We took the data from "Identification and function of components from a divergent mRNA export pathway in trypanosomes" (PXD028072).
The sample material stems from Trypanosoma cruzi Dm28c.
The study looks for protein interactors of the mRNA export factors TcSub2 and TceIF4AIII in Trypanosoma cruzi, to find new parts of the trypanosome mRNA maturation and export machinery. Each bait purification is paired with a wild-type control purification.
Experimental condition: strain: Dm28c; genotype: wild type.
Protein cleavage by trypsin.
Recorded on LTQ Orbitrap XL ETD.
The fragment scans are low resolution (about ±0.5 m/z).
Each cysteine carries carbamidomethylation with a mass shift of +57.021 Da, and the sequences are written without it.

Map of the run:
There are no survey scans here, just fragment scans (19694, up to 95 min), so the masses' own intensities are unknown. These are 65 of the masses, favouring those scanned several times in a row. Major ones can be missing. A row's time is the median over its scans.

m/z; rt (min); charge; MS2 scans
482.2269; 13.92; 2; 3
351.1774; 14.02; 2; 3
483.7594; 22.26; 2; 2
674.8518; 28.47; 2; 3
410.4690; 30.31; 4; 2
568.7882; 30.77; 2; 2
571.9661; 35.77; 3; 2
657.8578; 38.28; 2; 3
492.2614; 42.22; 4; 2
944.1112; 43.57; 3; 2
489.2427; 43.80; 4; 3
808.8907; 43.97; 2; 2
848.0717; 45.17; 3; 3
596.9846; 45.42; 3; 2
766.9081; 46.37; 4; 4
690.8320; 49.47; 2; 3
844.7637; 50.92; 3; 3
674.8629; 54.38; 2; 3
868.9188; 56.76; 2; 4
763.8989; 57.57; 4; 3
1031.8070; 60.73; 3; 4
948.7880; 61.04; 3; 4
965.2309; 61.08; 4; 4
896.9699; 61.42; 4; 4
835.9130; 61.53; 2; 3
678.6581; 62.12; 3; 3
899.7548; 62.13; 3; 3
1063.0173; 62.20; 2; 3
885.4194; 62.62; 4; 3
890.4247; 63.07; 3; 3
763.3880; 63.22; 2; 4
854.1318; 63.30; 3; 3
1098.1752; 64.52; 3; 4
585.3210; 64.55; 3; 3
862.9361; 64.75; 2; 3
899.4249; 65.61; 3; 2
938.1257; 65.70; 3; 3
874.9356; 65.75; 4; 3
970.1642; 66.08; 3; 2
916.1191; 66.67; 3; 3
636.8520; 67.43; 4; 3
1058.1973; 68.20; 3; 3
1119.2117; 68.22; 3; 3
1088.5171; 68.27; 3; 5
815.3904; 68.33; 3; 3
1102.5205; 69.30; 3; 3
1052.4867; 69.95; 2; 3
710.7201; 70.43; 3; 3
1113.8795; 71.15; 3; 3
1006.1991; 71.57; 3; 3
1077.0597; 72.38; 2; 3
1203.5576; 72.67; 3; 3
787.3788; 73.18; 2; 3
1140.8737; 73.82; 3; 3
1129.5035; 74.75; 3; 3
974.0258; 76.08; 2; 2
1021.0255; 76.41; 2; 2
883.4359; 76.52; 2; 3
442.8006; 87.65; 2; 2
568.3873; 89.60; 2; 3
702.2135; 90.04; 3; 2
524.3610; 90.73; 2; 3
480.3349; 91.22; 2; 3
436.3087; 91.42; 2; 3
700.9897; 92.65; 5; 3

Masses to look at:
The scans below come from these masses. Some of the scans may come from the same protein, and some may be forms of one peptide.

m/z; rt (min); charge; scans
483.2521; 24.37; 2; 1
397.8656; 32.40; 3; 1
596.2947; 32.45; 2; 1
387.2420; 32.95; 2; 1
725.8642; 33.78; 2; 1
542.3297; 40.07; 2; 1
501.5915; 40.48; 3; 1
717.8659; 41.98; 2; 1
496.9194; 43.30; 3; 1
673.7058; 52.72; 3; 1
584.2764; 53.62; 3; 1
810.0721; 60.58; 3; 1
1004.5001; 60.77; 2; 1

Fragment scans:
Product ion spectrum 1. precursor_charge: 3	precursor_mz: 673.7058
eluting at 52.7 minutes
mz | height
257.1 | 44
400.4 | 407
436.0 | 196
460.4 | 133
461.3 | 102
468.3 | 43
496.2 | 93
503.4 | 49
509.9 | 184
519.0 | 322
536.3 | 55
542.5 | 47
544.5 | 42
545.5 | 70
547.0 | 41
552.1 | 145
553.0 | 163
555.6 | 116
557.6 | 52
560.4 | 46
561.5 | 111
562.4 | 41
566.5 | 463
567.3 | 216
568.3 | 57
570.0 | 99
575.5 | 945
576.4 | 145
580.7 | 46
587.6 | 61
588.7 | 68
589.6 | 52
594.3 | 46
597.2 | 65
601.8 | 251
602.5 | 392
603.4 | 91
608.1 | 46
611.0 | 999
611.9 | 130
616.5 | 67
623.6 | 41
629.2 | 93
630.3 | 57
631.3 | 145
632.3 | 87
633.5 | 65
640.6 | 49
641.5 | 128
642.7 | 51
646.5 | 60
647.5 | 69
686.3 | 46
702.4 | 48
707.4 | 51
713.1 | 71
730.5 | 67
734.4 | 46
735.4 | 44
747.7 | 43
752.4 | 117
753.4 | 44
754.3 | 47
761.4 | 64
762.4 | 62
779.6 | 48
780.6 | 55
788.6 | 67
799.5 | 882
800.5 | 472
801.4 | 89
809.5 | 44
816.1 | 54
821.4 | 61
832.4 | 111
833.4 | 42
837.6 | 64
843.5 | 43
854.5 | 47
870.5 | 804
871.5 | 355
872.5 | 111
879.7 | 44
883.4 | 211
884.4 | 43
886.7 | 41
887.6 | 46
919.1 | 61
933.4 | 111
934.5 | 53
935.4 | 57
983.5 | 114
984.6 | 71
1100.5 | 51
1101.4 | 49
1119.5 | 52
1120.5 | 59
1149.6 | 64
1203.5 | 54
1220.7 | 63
Interpreted peaks: 400.4 (y9++), 436.0 (y10++), 519.0 (b9++), 560.4 (y6), 566.5 (b10-H2O++), 575.5 (b10++), 601.8 (b11-H2O++), 611.0 (b11++), 631.3 (y7), 702.4 (y8), 734.4 (b6), 799.5 (y9), 800.5 (y9 iso1), 821.4 (b7), 870.5 (y10), 871.5 (y10 iso1), 935.4 (b8), 983.5 (y11), 984.6 (y11 iso1), 1149.6 (b10), 1220.7 (b11)
Likeliest peptide: GRPYLFSNTIAPAAVGGSLK, very strong, 99%
Protein: 2-amino-3-ketobutyrate coenzyme A ligase, mitochondrial (TCDM_09537, V5BEA8)

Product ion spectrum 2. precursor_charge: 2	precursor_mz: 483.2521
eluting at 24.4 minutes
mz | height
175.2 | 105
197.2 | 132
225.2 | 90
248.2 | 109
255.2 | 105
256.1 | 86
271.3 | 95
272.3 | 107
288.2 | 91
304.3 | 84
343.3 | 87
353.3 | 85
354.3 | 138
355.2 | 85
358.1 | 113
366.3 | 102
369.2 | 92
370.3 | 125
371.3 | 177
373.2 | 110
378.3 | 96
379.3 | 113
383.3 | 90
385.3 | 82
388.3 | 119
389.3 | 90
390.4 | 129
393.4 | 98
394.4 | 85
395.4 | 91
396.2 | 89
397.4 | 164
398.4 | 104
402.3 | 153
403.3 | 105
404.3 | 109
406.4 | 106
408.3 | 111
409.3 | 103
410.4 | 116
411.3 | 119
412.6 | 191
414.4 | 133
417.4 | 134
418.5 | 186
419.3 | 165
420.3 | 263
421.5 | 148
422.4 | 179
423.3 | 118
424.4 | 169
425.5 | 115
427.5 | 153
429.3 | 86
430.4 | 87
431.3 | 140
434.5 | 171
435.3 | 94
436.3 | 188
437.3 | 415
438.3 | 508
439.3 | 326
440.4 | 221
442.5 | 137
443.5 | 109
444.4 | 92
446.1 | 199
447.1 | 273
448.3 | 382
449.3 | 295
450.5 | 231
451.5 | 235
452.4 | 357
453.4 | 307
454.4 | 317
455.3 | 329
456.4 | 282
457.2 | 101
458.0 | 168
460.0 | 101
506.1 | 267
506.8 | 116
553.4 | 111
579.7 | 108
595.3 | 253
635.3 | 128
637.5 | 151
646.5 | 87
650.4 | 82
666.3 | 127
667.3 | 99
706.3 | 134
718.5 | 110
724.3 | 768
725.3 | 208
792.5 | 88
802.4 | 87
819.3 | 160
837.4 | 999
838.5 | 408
Interpreted peaks: 225.2 (b2-NH3), 248.2 (y2), 343.3 (a3), 353.3 (b3-H2O), 371.3 (b3), 379.3 (y3), 595.3 (y5), 718.5 (b6), 724.3 (y6), 725.3 (y6 iso1), 837.4 (y7), 838.5 (y7 iso1)
Likeliest peptide: KLEDTMTK, very strong, 99%
Protein: 2-amino-3-ketobutyrate coenzyme A ligase, mitochondrial (TCDM_09537, V5BEA8)

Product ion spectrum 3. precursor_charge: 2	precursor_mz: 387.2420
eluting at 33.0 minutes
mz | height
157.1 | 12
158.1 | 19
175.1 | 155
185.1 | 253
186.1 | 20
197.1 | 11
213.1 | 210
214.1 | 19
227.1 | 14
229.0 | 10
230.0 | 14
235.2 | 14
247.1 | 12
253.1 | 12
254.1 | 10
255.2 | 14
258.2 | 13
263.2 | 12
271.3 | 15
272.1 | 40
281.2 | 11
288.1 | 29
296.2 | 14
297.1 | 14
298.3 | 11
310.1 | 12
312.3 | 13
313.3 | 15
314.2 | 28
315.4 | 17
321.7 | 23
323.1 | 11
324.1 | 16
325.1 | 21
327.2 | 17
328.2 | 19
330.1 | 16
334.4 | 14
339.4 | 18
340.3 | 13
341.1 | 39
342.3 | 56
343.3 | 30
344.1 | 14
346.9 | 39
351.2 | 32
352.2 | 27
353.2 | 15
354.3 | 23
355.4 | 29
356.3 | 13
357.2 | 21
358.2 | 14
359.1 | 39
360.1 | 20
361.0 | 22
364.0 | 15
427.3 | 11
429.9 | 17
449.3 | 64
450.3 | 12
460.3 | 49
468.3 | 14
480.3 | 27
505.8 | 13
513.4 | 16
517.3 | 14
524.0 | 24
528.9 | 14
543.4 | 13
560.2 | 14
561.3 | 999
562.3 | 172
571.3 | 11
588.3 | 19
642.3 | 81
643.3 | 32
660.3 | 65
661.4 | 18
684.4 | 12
Interpreted peaks: 185.1 (a2), 213.1 (b2), 314.2 (b3), 460.3 (y4), 480.3 (b5-H2O), 561.3 (y5), 562.3 (y5 iso1), 642.3 (y6-H2O), 660.3 (y6), 661.4 (y6 iso1)
Likeliest peptide: IVTLAEK, strong, 95%
Protein: 2-amino-3-ketobutyrate coenzyme A ligase, mitochondrial (TCDM_09537, V5BEA8)

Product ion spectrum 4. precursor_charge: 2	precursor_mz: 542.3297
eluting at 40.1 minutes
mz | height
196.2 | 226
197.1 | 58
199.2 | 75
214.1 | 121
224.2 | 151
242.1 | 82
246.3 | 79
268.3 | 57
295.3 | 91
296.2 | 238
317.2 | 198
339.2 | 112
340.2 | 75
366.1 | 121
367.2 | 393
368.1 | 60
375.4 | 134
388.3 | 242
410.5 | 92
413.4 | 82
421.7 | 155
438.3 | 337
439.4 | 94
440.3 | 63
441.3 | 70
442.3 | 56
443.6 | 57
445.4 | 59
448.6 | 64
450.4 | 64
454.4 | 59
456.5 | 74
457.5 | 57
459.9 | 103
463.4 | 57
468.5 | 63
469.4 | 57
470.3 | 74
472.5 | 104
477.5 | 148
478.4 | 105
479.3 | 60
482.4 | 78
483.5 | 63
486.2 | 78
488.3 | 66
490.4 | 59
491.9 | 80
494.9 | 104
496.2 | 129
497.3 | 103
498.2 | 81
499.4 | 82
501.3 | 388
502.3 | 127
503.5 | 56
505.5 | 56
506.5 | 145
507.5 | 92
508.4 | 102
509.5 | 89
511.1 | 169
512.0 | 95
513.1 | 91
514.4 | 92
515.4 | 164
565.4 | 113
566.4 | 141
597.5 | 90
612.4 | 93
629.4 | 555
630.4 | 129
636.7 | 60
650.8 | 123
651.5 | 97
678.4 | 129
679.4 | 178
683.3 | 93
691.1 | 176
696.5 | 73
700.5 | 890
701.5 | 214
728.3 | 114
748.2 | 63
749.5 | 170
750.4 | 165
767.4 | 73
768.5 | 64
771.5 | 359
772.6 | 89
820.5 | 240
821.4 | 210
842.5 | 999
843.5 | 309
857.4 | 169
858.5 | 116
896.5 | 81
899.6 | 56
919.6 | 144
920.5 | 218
Interpreted peaks: 224.2 (b2-H2O), 242.1 (b2), 246.3 (y2), 295.3 (b3-H2O), 296.2 (b3-NH3), 317.2 (y3), 367.2 (b4-NH3), 368.1 (b4-NH3 iso1), 388.3 (y4), 438.3 (b5-NH3), 439.4 (b5-NH3 iso1), 501.3 (y5), 502.3 (y5 iso1), 612.4 (y6-NH3), 629.4 (y6), 630.4 (y6 iso1), 678.4 (b7-H2O), 679.4 (b7-NH3), 696.5 (b7), 700.5 (y7), 701.5 (y7 iso1), 749.5 (b8-H2O), 767.4 (b8), 771.5 (y8), 772.6 (y8 iso1), 820.5 (b9-H2O), 842.5 (y9), 843.5 (y9 iso1), 919.6 (b10-H2O), 920.5 (b10-NH3)
Likeliest peptide: QIAAAQIAAVK, very strong, 99%
Protein: 2-amino-3-ketobutyrate coenzyme A ligase, mitochondrial (TCDM_09537, V5BEA8)

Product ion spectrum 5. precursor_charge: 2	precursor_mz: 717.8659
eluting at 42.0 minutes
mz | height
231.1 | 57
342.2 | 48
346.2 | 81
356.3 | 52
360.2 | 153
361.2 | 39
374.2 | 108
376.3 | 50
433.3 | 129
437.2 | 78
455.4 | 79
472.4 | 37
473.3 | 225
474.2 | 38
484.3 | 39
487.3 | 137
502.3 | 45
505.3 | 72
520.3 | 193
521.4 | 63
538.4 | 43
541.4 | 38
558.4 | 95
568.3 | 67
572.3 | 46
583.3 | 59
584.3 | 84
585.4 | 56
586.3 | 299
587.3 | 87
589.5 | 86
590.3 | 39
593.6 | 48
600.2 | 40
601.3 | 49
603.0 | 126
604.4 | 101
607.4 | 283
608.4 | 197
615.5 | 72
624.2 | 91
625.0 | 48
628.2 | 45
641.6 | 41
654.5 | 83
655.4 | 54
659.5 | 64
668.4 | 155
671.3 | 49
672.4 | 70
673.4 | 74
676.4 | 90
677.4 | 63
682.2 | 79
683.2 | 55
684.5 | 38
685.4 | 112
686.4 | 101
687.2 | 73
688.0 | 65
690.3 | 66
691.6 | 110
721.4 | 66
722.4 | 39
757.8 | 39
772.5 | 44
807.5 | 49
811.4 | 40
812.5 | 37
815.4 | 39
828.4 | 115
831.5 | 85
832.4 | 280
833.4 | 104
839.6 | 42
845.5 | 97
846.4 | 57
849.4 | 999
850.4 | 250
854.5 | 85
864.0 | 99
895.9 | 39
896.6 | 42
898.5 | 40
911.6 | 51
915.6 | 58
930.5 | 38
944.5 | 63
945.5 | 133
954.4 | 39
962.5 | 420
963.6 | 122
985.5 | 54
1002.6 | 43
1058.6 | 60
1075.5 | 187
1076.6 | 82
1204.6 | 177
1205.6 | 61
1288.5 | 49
Interpreted peaks: 231.1 (b2), 342.2 (b3-H2O), 346.2 (y3), 360.2 (b3), 433.3 (y4), 473.3 (b4), 474.2 (b4 iso1), 502.3 (y5-H2O), 520.3 (y5), 521.4 (y5 iso1), 558.4 (a5), 568.3 (b5-H2O), 586.3 (b5), 587.3 (b5 iso1), 603.0 (y11++), 607.4 (y6), 668.4 (y12++), 721.4 (y7), 722.4 (y7 iso1), 811.4 (b7-NH3), 828.4 (b7), 831.5 (y8-H2O), 832.4 (y8-NH3), 833.4 (y8-NH3 iso1), 849.4 (y8), 850.4 (y8 iso1), 898.5 (b8-NH3), 915.6 (b8), 944.5 (y9-H2O), 945.5 (y9-NH3), 962.5 (y9), 963.6 (y9 iso1), 985.5 (b9-NH3), 1002.6 (b9), 1058.6 (y10-NH3), 1075.5 (y10), 1076.6 (y10 iso1), 1204.6 (y11), 1205.6 (y11 iso1)
Likeliest peptide: VMELLQNSSSAQK, very strong, 99%
Protein: 2-amino-3-ketobutyrate coenzyme A ligase, mitochondrial (TCDM_09537, V5BEA8)

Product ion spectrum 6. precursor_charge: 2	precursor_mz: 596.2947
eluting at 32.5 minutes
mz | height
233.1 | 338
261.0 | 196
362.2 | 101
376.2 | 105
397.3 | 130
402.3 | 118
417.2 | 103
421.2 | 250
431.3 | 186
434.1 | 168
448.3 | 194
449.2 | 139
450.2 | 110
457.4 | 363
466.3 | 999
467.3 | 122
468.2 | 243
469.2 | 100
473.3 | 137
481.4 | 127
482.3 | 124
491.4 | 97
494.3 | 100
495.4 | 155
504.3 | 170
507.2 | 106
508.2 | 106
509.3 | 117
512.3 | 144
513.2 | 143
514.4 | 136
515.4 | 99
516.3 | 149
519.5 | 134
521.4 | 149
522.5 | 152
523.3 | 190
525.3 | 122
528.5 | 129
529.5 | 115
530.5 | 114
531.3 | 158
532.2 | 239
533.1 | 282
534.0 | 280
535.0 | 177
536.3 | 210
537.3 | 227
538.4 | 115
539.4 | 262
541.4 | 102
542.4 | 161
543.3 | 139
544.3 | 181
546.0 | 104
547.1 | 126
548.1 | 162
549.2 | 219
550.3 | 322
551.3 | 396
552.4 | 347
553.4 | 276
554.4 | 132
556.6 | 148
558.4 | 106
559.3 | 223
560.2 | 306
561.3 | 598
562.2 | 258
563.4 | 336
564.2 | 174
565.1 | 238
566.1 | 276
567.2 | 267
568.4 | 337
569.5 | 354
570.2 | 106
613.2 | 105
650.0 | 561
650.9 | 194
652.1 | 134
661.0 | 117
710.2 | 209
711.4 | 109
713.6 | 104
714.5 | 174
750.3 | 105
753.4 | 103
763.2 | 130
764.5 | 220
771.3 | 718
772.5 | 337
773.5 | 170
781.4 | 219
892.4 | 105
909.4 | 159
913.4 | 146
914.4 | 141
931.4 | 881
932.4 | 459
Interpreted peaks: 233.1 (a2), 261.0 (b2), 397.3 (y3), 421.2 (b3), 466.3 (y8++), 512.3 (y4), 561.3 (b5-H2O), 562.2 (b5-H2O iso1), 613.2 (y5), 771.3 (y7), 931.4 (y8), 932.4 (y8 iso1)
Likeliest peptide: FICGTTDIHK, very strong, 99%
Protein: 2-amino-3-ketobutyrate coenzyme A ligase, mitochondrial (TCDM_09537, V5BEA8)

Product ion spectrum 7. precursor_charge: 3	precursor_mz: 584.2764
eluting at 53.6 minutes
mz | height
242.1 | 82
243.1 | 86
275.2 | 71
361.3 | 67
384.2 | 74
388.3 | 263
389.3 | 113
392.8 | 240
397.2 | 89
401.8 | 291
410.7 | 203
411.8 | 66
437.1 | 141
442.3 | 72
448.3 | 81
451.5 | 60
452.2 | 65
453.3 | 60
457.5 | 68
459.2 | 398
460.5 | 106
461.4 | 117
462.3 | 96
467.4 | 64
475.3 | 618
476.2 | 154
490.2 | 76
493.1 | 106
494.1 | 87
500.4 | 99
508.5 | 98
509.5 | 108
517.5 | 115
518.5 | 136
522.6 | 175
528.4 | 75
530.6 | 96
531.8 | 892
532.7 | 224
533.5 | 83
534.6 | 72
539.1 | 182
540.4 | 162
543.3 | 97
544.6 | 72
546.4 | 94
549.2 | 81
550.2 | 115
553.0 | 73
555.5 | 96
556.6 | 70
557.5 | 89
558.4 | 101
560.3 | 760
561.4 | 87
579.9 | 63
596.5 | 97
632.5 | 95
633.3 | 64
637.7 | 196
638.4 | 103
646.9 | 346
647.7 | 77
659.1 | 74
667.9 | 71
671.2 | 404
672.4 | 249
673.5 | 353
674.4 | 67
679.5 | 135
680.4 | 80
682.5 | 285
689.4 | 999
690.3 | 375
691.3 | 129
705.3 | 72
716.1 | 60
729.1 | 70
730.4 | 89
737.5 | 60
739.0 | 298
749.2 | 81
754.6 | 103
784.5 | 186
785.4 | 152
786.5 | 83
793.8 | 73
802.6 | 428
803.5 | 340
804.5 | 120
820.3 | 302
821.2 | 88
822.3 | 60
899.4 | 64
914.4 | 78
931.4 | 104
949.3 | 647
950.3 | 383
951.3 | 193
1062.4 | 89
Interpreted peaks: 275.2 (y2), 388.3 (y3), 401.8 (y7++ or b7-H2O++), 410.7 (b7++), 442.3 (y4-NH3), 459.2 (y4), 475.3 (b8++), 531.8 (b9++), 543.3 (y5-NH3), 560.3 (y5), 561.4 (y5 iso1), 596.5 (b10++), 646.9 (b11++), 673.5 (b12-H2O++), 682.5 (b12++), 689.4 (y6), 739.0 (b13++), 749.2 (b6), 802.6 (y7), 820.3 (b7), 821.2 (b7 iso1), 931.4 (y8), 949.3 (b8), 950.3 (b8 iso1), 1062.4 (b9)
Likeliest peptide: YAHMDMAELETALQK, very strong, 99%
Protein: 2-amino-3-ketobutyrate coenzyme A ligase, mitochondrial (TCDM_09537, V5BEA8)

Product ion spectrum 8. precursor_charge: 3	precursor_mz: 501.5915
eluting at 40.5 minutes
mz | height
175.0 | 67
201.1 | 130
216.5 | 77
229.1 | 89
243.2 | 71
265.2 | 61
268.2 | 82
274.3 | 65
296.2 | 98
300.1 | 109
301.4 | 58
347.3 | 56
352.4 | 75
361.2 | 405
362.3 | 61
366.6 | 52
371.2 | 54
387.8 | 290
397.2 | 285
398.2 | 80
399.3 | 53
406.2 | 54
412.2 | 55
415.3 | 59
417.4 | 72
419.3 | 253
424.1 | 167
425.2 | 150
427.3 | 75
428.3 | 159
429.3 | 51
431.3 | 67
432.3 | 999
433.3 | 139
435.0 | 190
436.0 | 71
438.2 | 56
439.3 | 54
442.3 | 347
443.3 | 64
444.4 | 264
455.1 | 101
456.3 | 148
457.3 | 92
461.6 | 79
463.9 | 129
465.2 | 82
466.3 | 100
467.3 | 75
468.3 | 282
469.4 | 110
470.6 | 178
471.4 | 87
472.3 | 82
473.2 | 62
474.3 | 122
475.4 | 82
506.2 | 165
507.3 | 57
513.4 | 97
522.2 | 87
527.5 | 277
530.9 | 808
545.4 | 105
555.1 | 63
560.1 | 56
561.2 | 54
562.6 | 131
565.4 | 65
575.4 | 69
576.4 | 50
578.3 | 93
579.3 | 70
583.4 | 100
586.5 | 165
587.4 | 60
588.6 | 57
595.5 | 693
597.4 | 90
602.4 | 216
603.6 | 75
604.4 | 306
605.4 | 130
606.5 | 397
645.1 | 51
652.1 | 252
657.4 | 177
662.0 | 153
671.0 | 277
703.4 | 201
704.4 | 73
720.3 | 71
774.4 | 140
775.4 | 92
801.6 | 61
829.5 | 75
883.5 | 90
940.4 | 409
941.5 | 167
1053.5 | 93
Interpreted peaks: 175.0 (y1), 201.1 (b2), 274.3 (y2), 296.2 (b3-H2O), 361.2 (y3), 362.3 (y3 iso1), 432.3 (y4), 433.3 (y4 iso1), 442.3 (b8-H2O++), 527.5 (b10-H2O++ or y5-H2O), 530.9 (y10++), 545.4 (y5), 595.5 (y11++), 602.4 (y6), 603.6 (y6 iso1), 606.5 (b12-H2O++), 652.1 (y12++), 883.5 (b8-H2O), 940.4 (b9-H2O), 941.5 (b9-H2O iso1), 1053.5 (b10-H2O)
Likeliest peptide: EALETHGYGLASVR, very strong, 99%
Protein: a variant or close relative of 2-amino-3-ketobutyrate coenzyme A ligase, mitochondrial (TCDM_09537, V5BEA8)

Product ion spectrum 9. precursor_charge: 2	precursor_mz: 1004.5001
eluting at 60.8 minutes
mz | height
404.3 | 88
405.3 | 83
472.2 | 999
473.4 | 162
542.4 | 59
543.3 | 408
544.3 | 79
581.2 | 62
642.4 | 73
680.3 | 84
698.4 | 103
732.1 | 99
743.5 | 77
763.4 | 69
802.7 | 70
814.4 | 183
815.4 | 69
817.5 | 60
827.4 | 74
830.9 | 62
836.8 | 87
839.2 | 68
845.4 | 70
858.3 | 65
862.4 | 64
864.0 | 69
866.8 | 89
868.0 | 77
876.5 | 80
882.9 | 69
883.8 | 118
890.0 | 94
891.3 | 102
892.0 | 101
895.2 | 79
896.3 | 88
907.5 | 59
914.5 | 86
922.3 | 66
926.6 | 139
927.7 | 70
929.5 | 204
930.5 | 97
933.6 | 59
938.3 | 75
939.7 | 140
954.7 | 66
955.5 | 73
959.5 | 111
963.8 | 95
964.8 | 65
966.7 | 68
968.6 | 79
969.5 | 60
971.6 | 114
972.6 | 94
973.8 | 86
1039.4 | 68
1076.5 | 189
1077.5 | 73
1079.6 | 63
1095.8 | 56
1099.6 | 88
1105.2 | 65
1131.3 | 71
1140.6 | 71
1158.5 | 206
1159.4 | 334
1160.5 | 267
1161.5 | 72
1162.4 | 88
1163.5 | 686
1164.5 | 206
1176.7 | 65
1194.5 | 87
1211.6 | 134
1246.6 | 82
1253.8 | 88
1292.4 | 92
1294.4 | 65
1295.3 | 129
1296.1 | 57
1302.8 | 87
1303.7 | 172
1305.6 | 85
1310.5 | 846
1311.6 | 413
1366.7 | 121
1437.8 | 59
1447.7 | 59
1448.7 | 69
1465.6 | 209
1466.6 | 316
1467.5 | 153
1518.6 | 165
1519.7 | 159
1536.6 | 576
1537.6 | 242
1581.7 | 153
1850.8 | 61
Interpreted peaks: 472.2 (y4), 473.4 (y4 iso1), 542.4 (b5), 543.3 (y5), 544.3 (y5 iso1), 581.2 (b6-H2O), 642.4 (y6), 680.3 (b7-H2O), 698.4 (b7), 814.4 (y8), 815.4 (y8 iso1), 817.5 (a8), 827.4 (b8-H2O), 845.4 (b8), 891.3 (y17++), 914.5 (b9-H2O), 929.5 (y9), 930.5 (y9 iso1), 1076.5 (y10), 1077.5 (y10 iso1), 1079.6 (b10), 1163.5 (y11), 1164.5 (y11 iso1), 1194.5 (b11), 1310.5 (y12), 1311.6 (y12 iso1), 1366.7 (b13), 1447.7 (b14-H2O), 1448.7 (y14-H2O), 1465.6 (b14), 1466.6 (y14), 1467.5 (y14 iso1), 1518.6 (b15-H2O), 1519.7 (b15-H2O iso1), 1536.6 (b15), 1537.6 (b15 iso1), 1581.7 (y15)
Likeliest peptide: LIVTDGVFSM(+15.99)DGDVAPLDK, very strong, 99%
Protein: 2-amino-3-ketobutyrate coenzyme A ligase, mitochondrial (TCDM_09537, V5BEA8)

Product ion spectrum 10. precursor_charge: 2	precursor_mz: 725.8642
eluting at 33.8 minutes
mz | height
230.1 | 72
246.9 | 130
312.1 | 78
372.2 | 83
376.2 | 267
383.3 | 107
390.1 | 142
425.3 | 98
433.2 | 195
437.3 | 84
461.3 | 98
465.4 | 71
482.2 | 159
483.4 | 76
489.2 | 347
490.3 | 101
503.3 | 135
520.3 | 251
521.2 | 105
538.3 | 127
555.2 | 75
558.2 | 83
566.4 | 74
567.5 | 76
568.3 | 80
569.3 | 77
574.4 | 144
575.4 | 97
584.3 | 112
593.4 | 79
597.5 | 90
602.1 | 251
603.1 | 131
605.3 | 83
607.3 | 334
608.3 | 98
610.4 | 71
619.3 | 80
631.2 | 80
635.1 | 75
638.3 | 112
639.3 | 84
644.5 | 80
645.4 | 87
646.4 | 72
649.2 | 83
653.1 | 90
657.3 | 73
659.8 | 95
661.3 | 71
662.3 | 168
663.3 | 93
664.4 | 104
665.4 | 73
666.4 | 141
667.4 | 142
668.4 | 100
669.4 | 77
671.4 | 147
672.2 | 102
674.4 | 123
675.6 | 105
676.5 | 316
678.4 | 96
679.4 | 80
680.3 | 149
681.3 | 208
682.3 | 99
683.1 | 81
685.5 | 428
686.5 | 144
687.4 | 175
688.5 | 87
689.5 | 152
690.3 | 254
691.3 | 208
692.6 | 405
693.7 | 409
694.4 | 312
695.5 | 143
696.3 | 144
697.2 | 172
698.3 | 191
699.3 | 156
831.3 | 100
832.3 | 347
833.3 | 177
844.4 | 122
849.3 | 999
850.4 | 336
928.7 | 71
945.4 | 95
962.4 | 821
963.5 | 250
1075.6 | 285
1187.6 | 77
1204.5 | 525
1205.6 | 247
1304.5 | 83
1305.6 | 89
Against scan 5, this peptide measures about 16.00 Da heavier. Recurring here: scan 5's y4, y5, y6, y8, y9, y10 and y11. Shifted by that mass: that scan's b2 to 246.9, b3 to 376.2, b4 to 489.2, b5 to 602.1, b7 to 844.4.
Interpreted peaks: 230.1 (b2-NH3), 246.9 (b2), 376.2 (b3), 425.3 (y8++), 433.2 (y4), 461.3 (a4), 489.2 (b4), 490.3 (b4 iso1), 520.3 (y5), 521.2 (y5 iso1), 538.3 (y10++), 584.3 (b5-H2O), 602.1 (b5), 603.1 (b5 iso1), 607.3 (y6), 608.3 (y6 iso1), 676.5 (y12++), 831.3 (y8-H2O), 844.4 (b7), 849.3 (y8), 850.4 (y8 iso1), 945.4 (y9-NH3), 962.4 (y9), 963.5 (y9 iso1), 1075.6 (y10), 1187.6 (y11-NH3), 1204.5 (y11), 1205.6 (y11 iso1), 1304.5 (b12)
Likeliest peptide: VM(+15.99)ELLQNSSSAQK, very strong, 99%
Protein: 2-amino-3-ketobutyrate coenzyme A ligase, mitochondrial (TCDM_09537, V5BEA8)

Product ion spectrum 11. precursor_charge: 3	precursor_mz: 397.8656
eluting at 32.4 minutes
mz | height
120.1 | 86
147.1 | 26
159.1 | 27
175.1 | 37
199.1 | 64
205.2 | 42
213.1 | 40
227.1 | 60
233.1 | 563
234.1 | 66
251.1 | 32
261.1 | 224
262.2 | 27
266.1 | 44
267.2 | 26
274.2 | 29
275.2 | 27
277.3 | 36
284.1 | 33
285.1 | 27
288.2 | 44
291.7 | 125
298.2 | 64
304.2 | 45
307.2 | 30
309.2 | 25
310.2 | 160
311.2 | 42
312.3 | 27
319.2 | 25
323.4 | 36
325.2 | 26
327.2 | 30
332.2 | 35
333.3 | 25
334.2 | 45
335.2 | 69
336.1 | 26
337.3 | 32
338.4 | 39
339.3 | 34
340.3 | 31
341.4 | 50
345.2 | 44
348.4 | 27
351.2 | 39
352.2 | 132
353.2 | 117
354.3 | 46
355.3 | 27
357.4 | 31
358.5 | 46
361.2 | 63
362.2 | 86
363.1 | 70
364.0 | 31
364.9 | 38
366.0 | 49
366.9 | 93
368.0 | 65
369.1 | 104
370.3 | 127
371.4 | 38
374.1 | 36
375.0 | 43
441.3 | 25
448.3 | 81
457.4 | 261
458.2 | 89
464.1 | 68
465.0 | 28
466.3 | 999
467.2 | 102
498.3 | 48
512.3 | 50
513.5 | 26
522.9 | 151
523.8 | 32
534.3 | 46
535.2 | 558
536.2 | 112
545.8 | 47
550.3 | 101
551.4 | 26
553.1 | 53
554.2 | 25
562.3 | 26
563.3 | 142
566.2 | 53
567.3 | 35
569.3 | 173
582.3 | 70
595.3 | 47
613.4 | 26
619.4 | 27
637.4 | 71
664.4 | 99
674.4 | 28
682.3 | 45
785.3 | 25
Same neutral mass as scan 6, at another charge and at about the same time. Recurring here: that scan's b2, y4, y5 and y8++.
Interpreted peaks: 120.1 (imm F), 147.1 (y1), 233.1 (a2), 261.1 (b2), 284.1 (y2), 457.4 (y8-H2O++), 466.3 (y8++), 512.3 (y4), 522.9 (y9++), 613.4 (y5)
Likeliest peptide: FICGTTDIHK, very strong, 99%
Protein: 2-amino-3-ketobutyrate coenzyme A ligase, mitochondrial (TCDM_09537, V5BEA8)

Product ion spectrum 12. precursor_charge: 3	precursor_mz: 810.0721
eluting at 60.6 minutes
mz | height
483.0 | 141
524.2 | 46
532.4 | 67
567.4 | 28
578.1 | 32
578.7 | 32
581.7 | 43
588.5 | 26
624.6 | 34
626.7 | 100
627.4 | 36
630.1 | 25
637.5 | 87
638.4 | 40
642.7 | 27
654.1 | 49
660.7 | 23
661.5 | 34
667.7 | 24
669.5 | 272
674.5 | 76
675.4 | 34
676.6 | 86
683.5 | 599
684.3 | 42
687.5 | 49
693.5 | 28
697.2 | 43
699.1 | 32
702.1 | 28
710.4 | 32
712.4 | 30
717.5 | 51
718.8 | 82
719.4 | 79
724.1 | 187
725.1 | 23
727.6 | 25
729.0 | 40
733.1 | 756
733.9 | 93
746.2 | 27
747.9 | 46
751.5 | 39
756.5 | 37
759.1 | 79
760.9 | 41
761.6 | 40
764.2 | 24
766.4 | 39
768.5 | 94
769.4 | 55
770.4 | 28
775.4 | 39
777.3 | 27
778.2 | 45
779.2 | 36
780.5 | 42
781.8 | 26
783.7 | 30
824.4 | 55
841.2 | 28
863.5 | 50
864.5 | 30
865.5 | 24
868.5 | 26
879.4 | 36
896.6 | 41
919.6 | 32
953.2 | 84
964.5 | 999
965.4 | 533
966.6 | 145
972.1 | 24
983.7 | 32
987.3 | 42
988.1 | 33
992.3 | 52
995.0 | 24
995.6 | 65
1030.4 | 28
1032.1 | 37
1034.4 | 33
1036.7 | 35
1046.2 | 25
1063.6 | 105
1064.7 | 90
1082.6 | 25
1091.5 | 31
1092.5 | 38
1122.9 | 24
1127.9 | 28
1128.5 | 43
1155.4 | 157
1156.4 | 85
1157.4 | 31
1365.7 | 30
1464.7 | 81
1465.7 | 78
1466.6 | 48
Interpreted peaks: 483.0 (y8++), 524.2 (y4), 626.7 (b12++), 637.5 (y11++ or y5), 683.5 (b13++), 733.1 (b14++), 768.5 (y6), 769.4 (y6 iso1), 953.2 (b18++), 964.5 (y8), 965.4 (y8 iso1), 995.6 (b10), 1063.6 (y9), 1064.7 (y9 iso1), 1155.4 (b11), 1156.4 (b11 iso1), 1365.7 (b13), 1464.7 (b14), 1465.7 (b14 iso1)
Likeliest peptide: AGLTLSGHEECPIVPVMLYDAR, very strong, 99%
Protein: 2-amino-3-ketobutyrate coenzyme A ligase, mitochondrial (TCDM_09537, V5BEA8)

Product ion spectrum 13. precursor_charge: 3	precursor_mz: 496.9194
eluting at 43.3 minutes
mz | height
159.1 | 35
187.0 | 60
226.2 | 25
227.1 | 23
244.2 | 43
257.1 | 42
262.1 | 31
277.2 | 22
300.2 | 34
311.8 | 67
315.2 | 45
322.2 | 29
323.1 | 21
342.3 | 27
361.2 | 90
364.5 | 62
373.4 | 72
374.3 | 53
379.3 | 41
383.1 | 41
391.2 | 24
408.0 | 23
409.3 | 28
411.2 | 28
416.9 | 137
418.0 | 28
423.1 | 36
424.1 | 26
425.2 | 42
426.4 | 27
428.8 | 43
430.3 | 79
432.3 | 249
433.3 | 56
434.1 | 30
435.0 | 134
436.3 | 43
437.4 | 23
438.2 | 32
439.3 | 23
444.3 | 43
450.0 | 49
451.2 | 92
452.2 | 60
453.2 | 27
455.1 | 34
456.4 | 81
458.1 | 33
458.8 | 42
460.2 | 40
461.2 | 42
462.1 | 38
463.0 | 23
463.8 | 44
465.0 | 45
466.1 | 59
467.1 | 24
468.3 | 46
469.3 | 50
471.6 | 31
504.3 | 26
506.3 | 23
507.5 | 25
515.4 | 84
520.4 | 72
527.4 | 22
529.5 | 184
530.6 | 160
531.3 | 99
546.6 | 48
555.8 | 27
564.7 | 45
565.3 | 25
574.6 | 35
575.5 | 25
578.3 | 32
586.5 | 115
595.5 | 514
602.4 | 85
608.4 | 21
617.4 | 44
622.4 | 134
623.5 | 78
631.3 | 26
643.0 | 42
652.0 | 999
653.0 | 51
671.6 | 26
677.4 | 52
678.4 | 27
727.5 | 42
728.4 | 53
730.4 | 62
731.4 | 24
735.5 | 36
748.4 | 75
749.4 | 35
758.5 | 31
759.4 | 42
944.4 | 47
Interpreted peaks: 159.1 (a2), 187.0 (b2), 300.2 (b3), 361.2 (y3), 432.3 (y4), 433.3 (y4 iso1), 435.0 (y12+++ or b8-H2O++), 529.5 (b10++), 586.5 (y11-H2O++), 595.5 (y11++), 602.4 (y6), 652.0 (y12++), 944.4 (b9)
Likeliest peptide: DALETHGYGLASVR, very strong, 99%
Protein: 2-amino-3-ketobutyrate coenzyme A ligase, mitochondrial (TCDM_09537, V5BEA8)

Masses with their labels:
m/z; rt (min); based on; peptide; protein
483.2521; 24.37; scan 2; KLEDTMTK; 2-amino-3-ketobutyrate coenzyme A ligase, mitochondrial (V5BEA8)
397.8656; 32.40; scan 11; FICGTTDIHK; 2-amino-3-ketobutyrate coenzyme A ligase, mitochondrial (V5BEA8)
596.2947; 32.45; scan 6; FICGTTDIHK; 2-amino-3-ketobutyrate coenzyme A ligase, mitochondrial (V5BEA8)
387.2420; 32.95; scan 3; IVTLAEK; 2-amino-3-ketobutyrate coenzyme A ligase, mitochondrial (V5BEA8)
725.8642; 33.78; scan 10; VM(+15.99)ELLQNSSSAQK; 2-amino-3-ketobutyrate coenzyme A ligase, mitochondrial (V5BEA8)
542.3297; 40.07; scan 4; QIAAAQIAAVK; 2-amino-3-ketobutyrate coenzyme A ligase, mitochondrial (V5BEA8)
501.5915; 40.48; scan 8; EALETHGYGLASVR; a variant or close relative of 2-amino-3-ketobutyrate coenzyme A ligase, mitochondrial (V5BEA8)
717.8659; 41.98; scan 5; VMELLQNSSSAQK; 2-amino-3-ketobutyrate coenzyme A ligase, mitochondrial (V5BEA8)
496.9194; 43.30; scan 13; DALETHGYGLASVR; 2-amino-3-ketobutyrate coenzyme A ligase, mitochondrial (V5BEA8)
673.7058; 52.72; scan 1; GRPYLFSNTIAPAAVGGSLK; 2-amino-3-ketobutyrate coenzyme A ligase, mitochondrial (V5BEA8)
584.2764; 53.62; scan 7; YAHMDMAELETALQK; 2-amino-3-ketobutyrate coenzyme A ligase, mitochondrial (V5BEA8)
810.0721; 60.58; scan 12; AGLTLSGHEECPIVPVMLYDAR; 2-amino-3-ketobutyrate coenzyme A ligase, mitochondrial (V5BEA8)
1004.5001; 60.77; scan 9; LIVTDGVFSM(+15.99)DGDVAPLDK; 2-amino-3-ketobutyrate coenzyme A ligase, mitochondrial (V5BEA8)

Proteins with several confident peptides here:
- Scans 1, 2, 3, 4, 5, 6, 7, 8, 9, 10, 11, 12 and 13: 11 peptides of 2-amino-3-ketobutyrate coenzyme A ligase, mitochondrial (TCDM_09537, V5BEA8) or of its close relatives.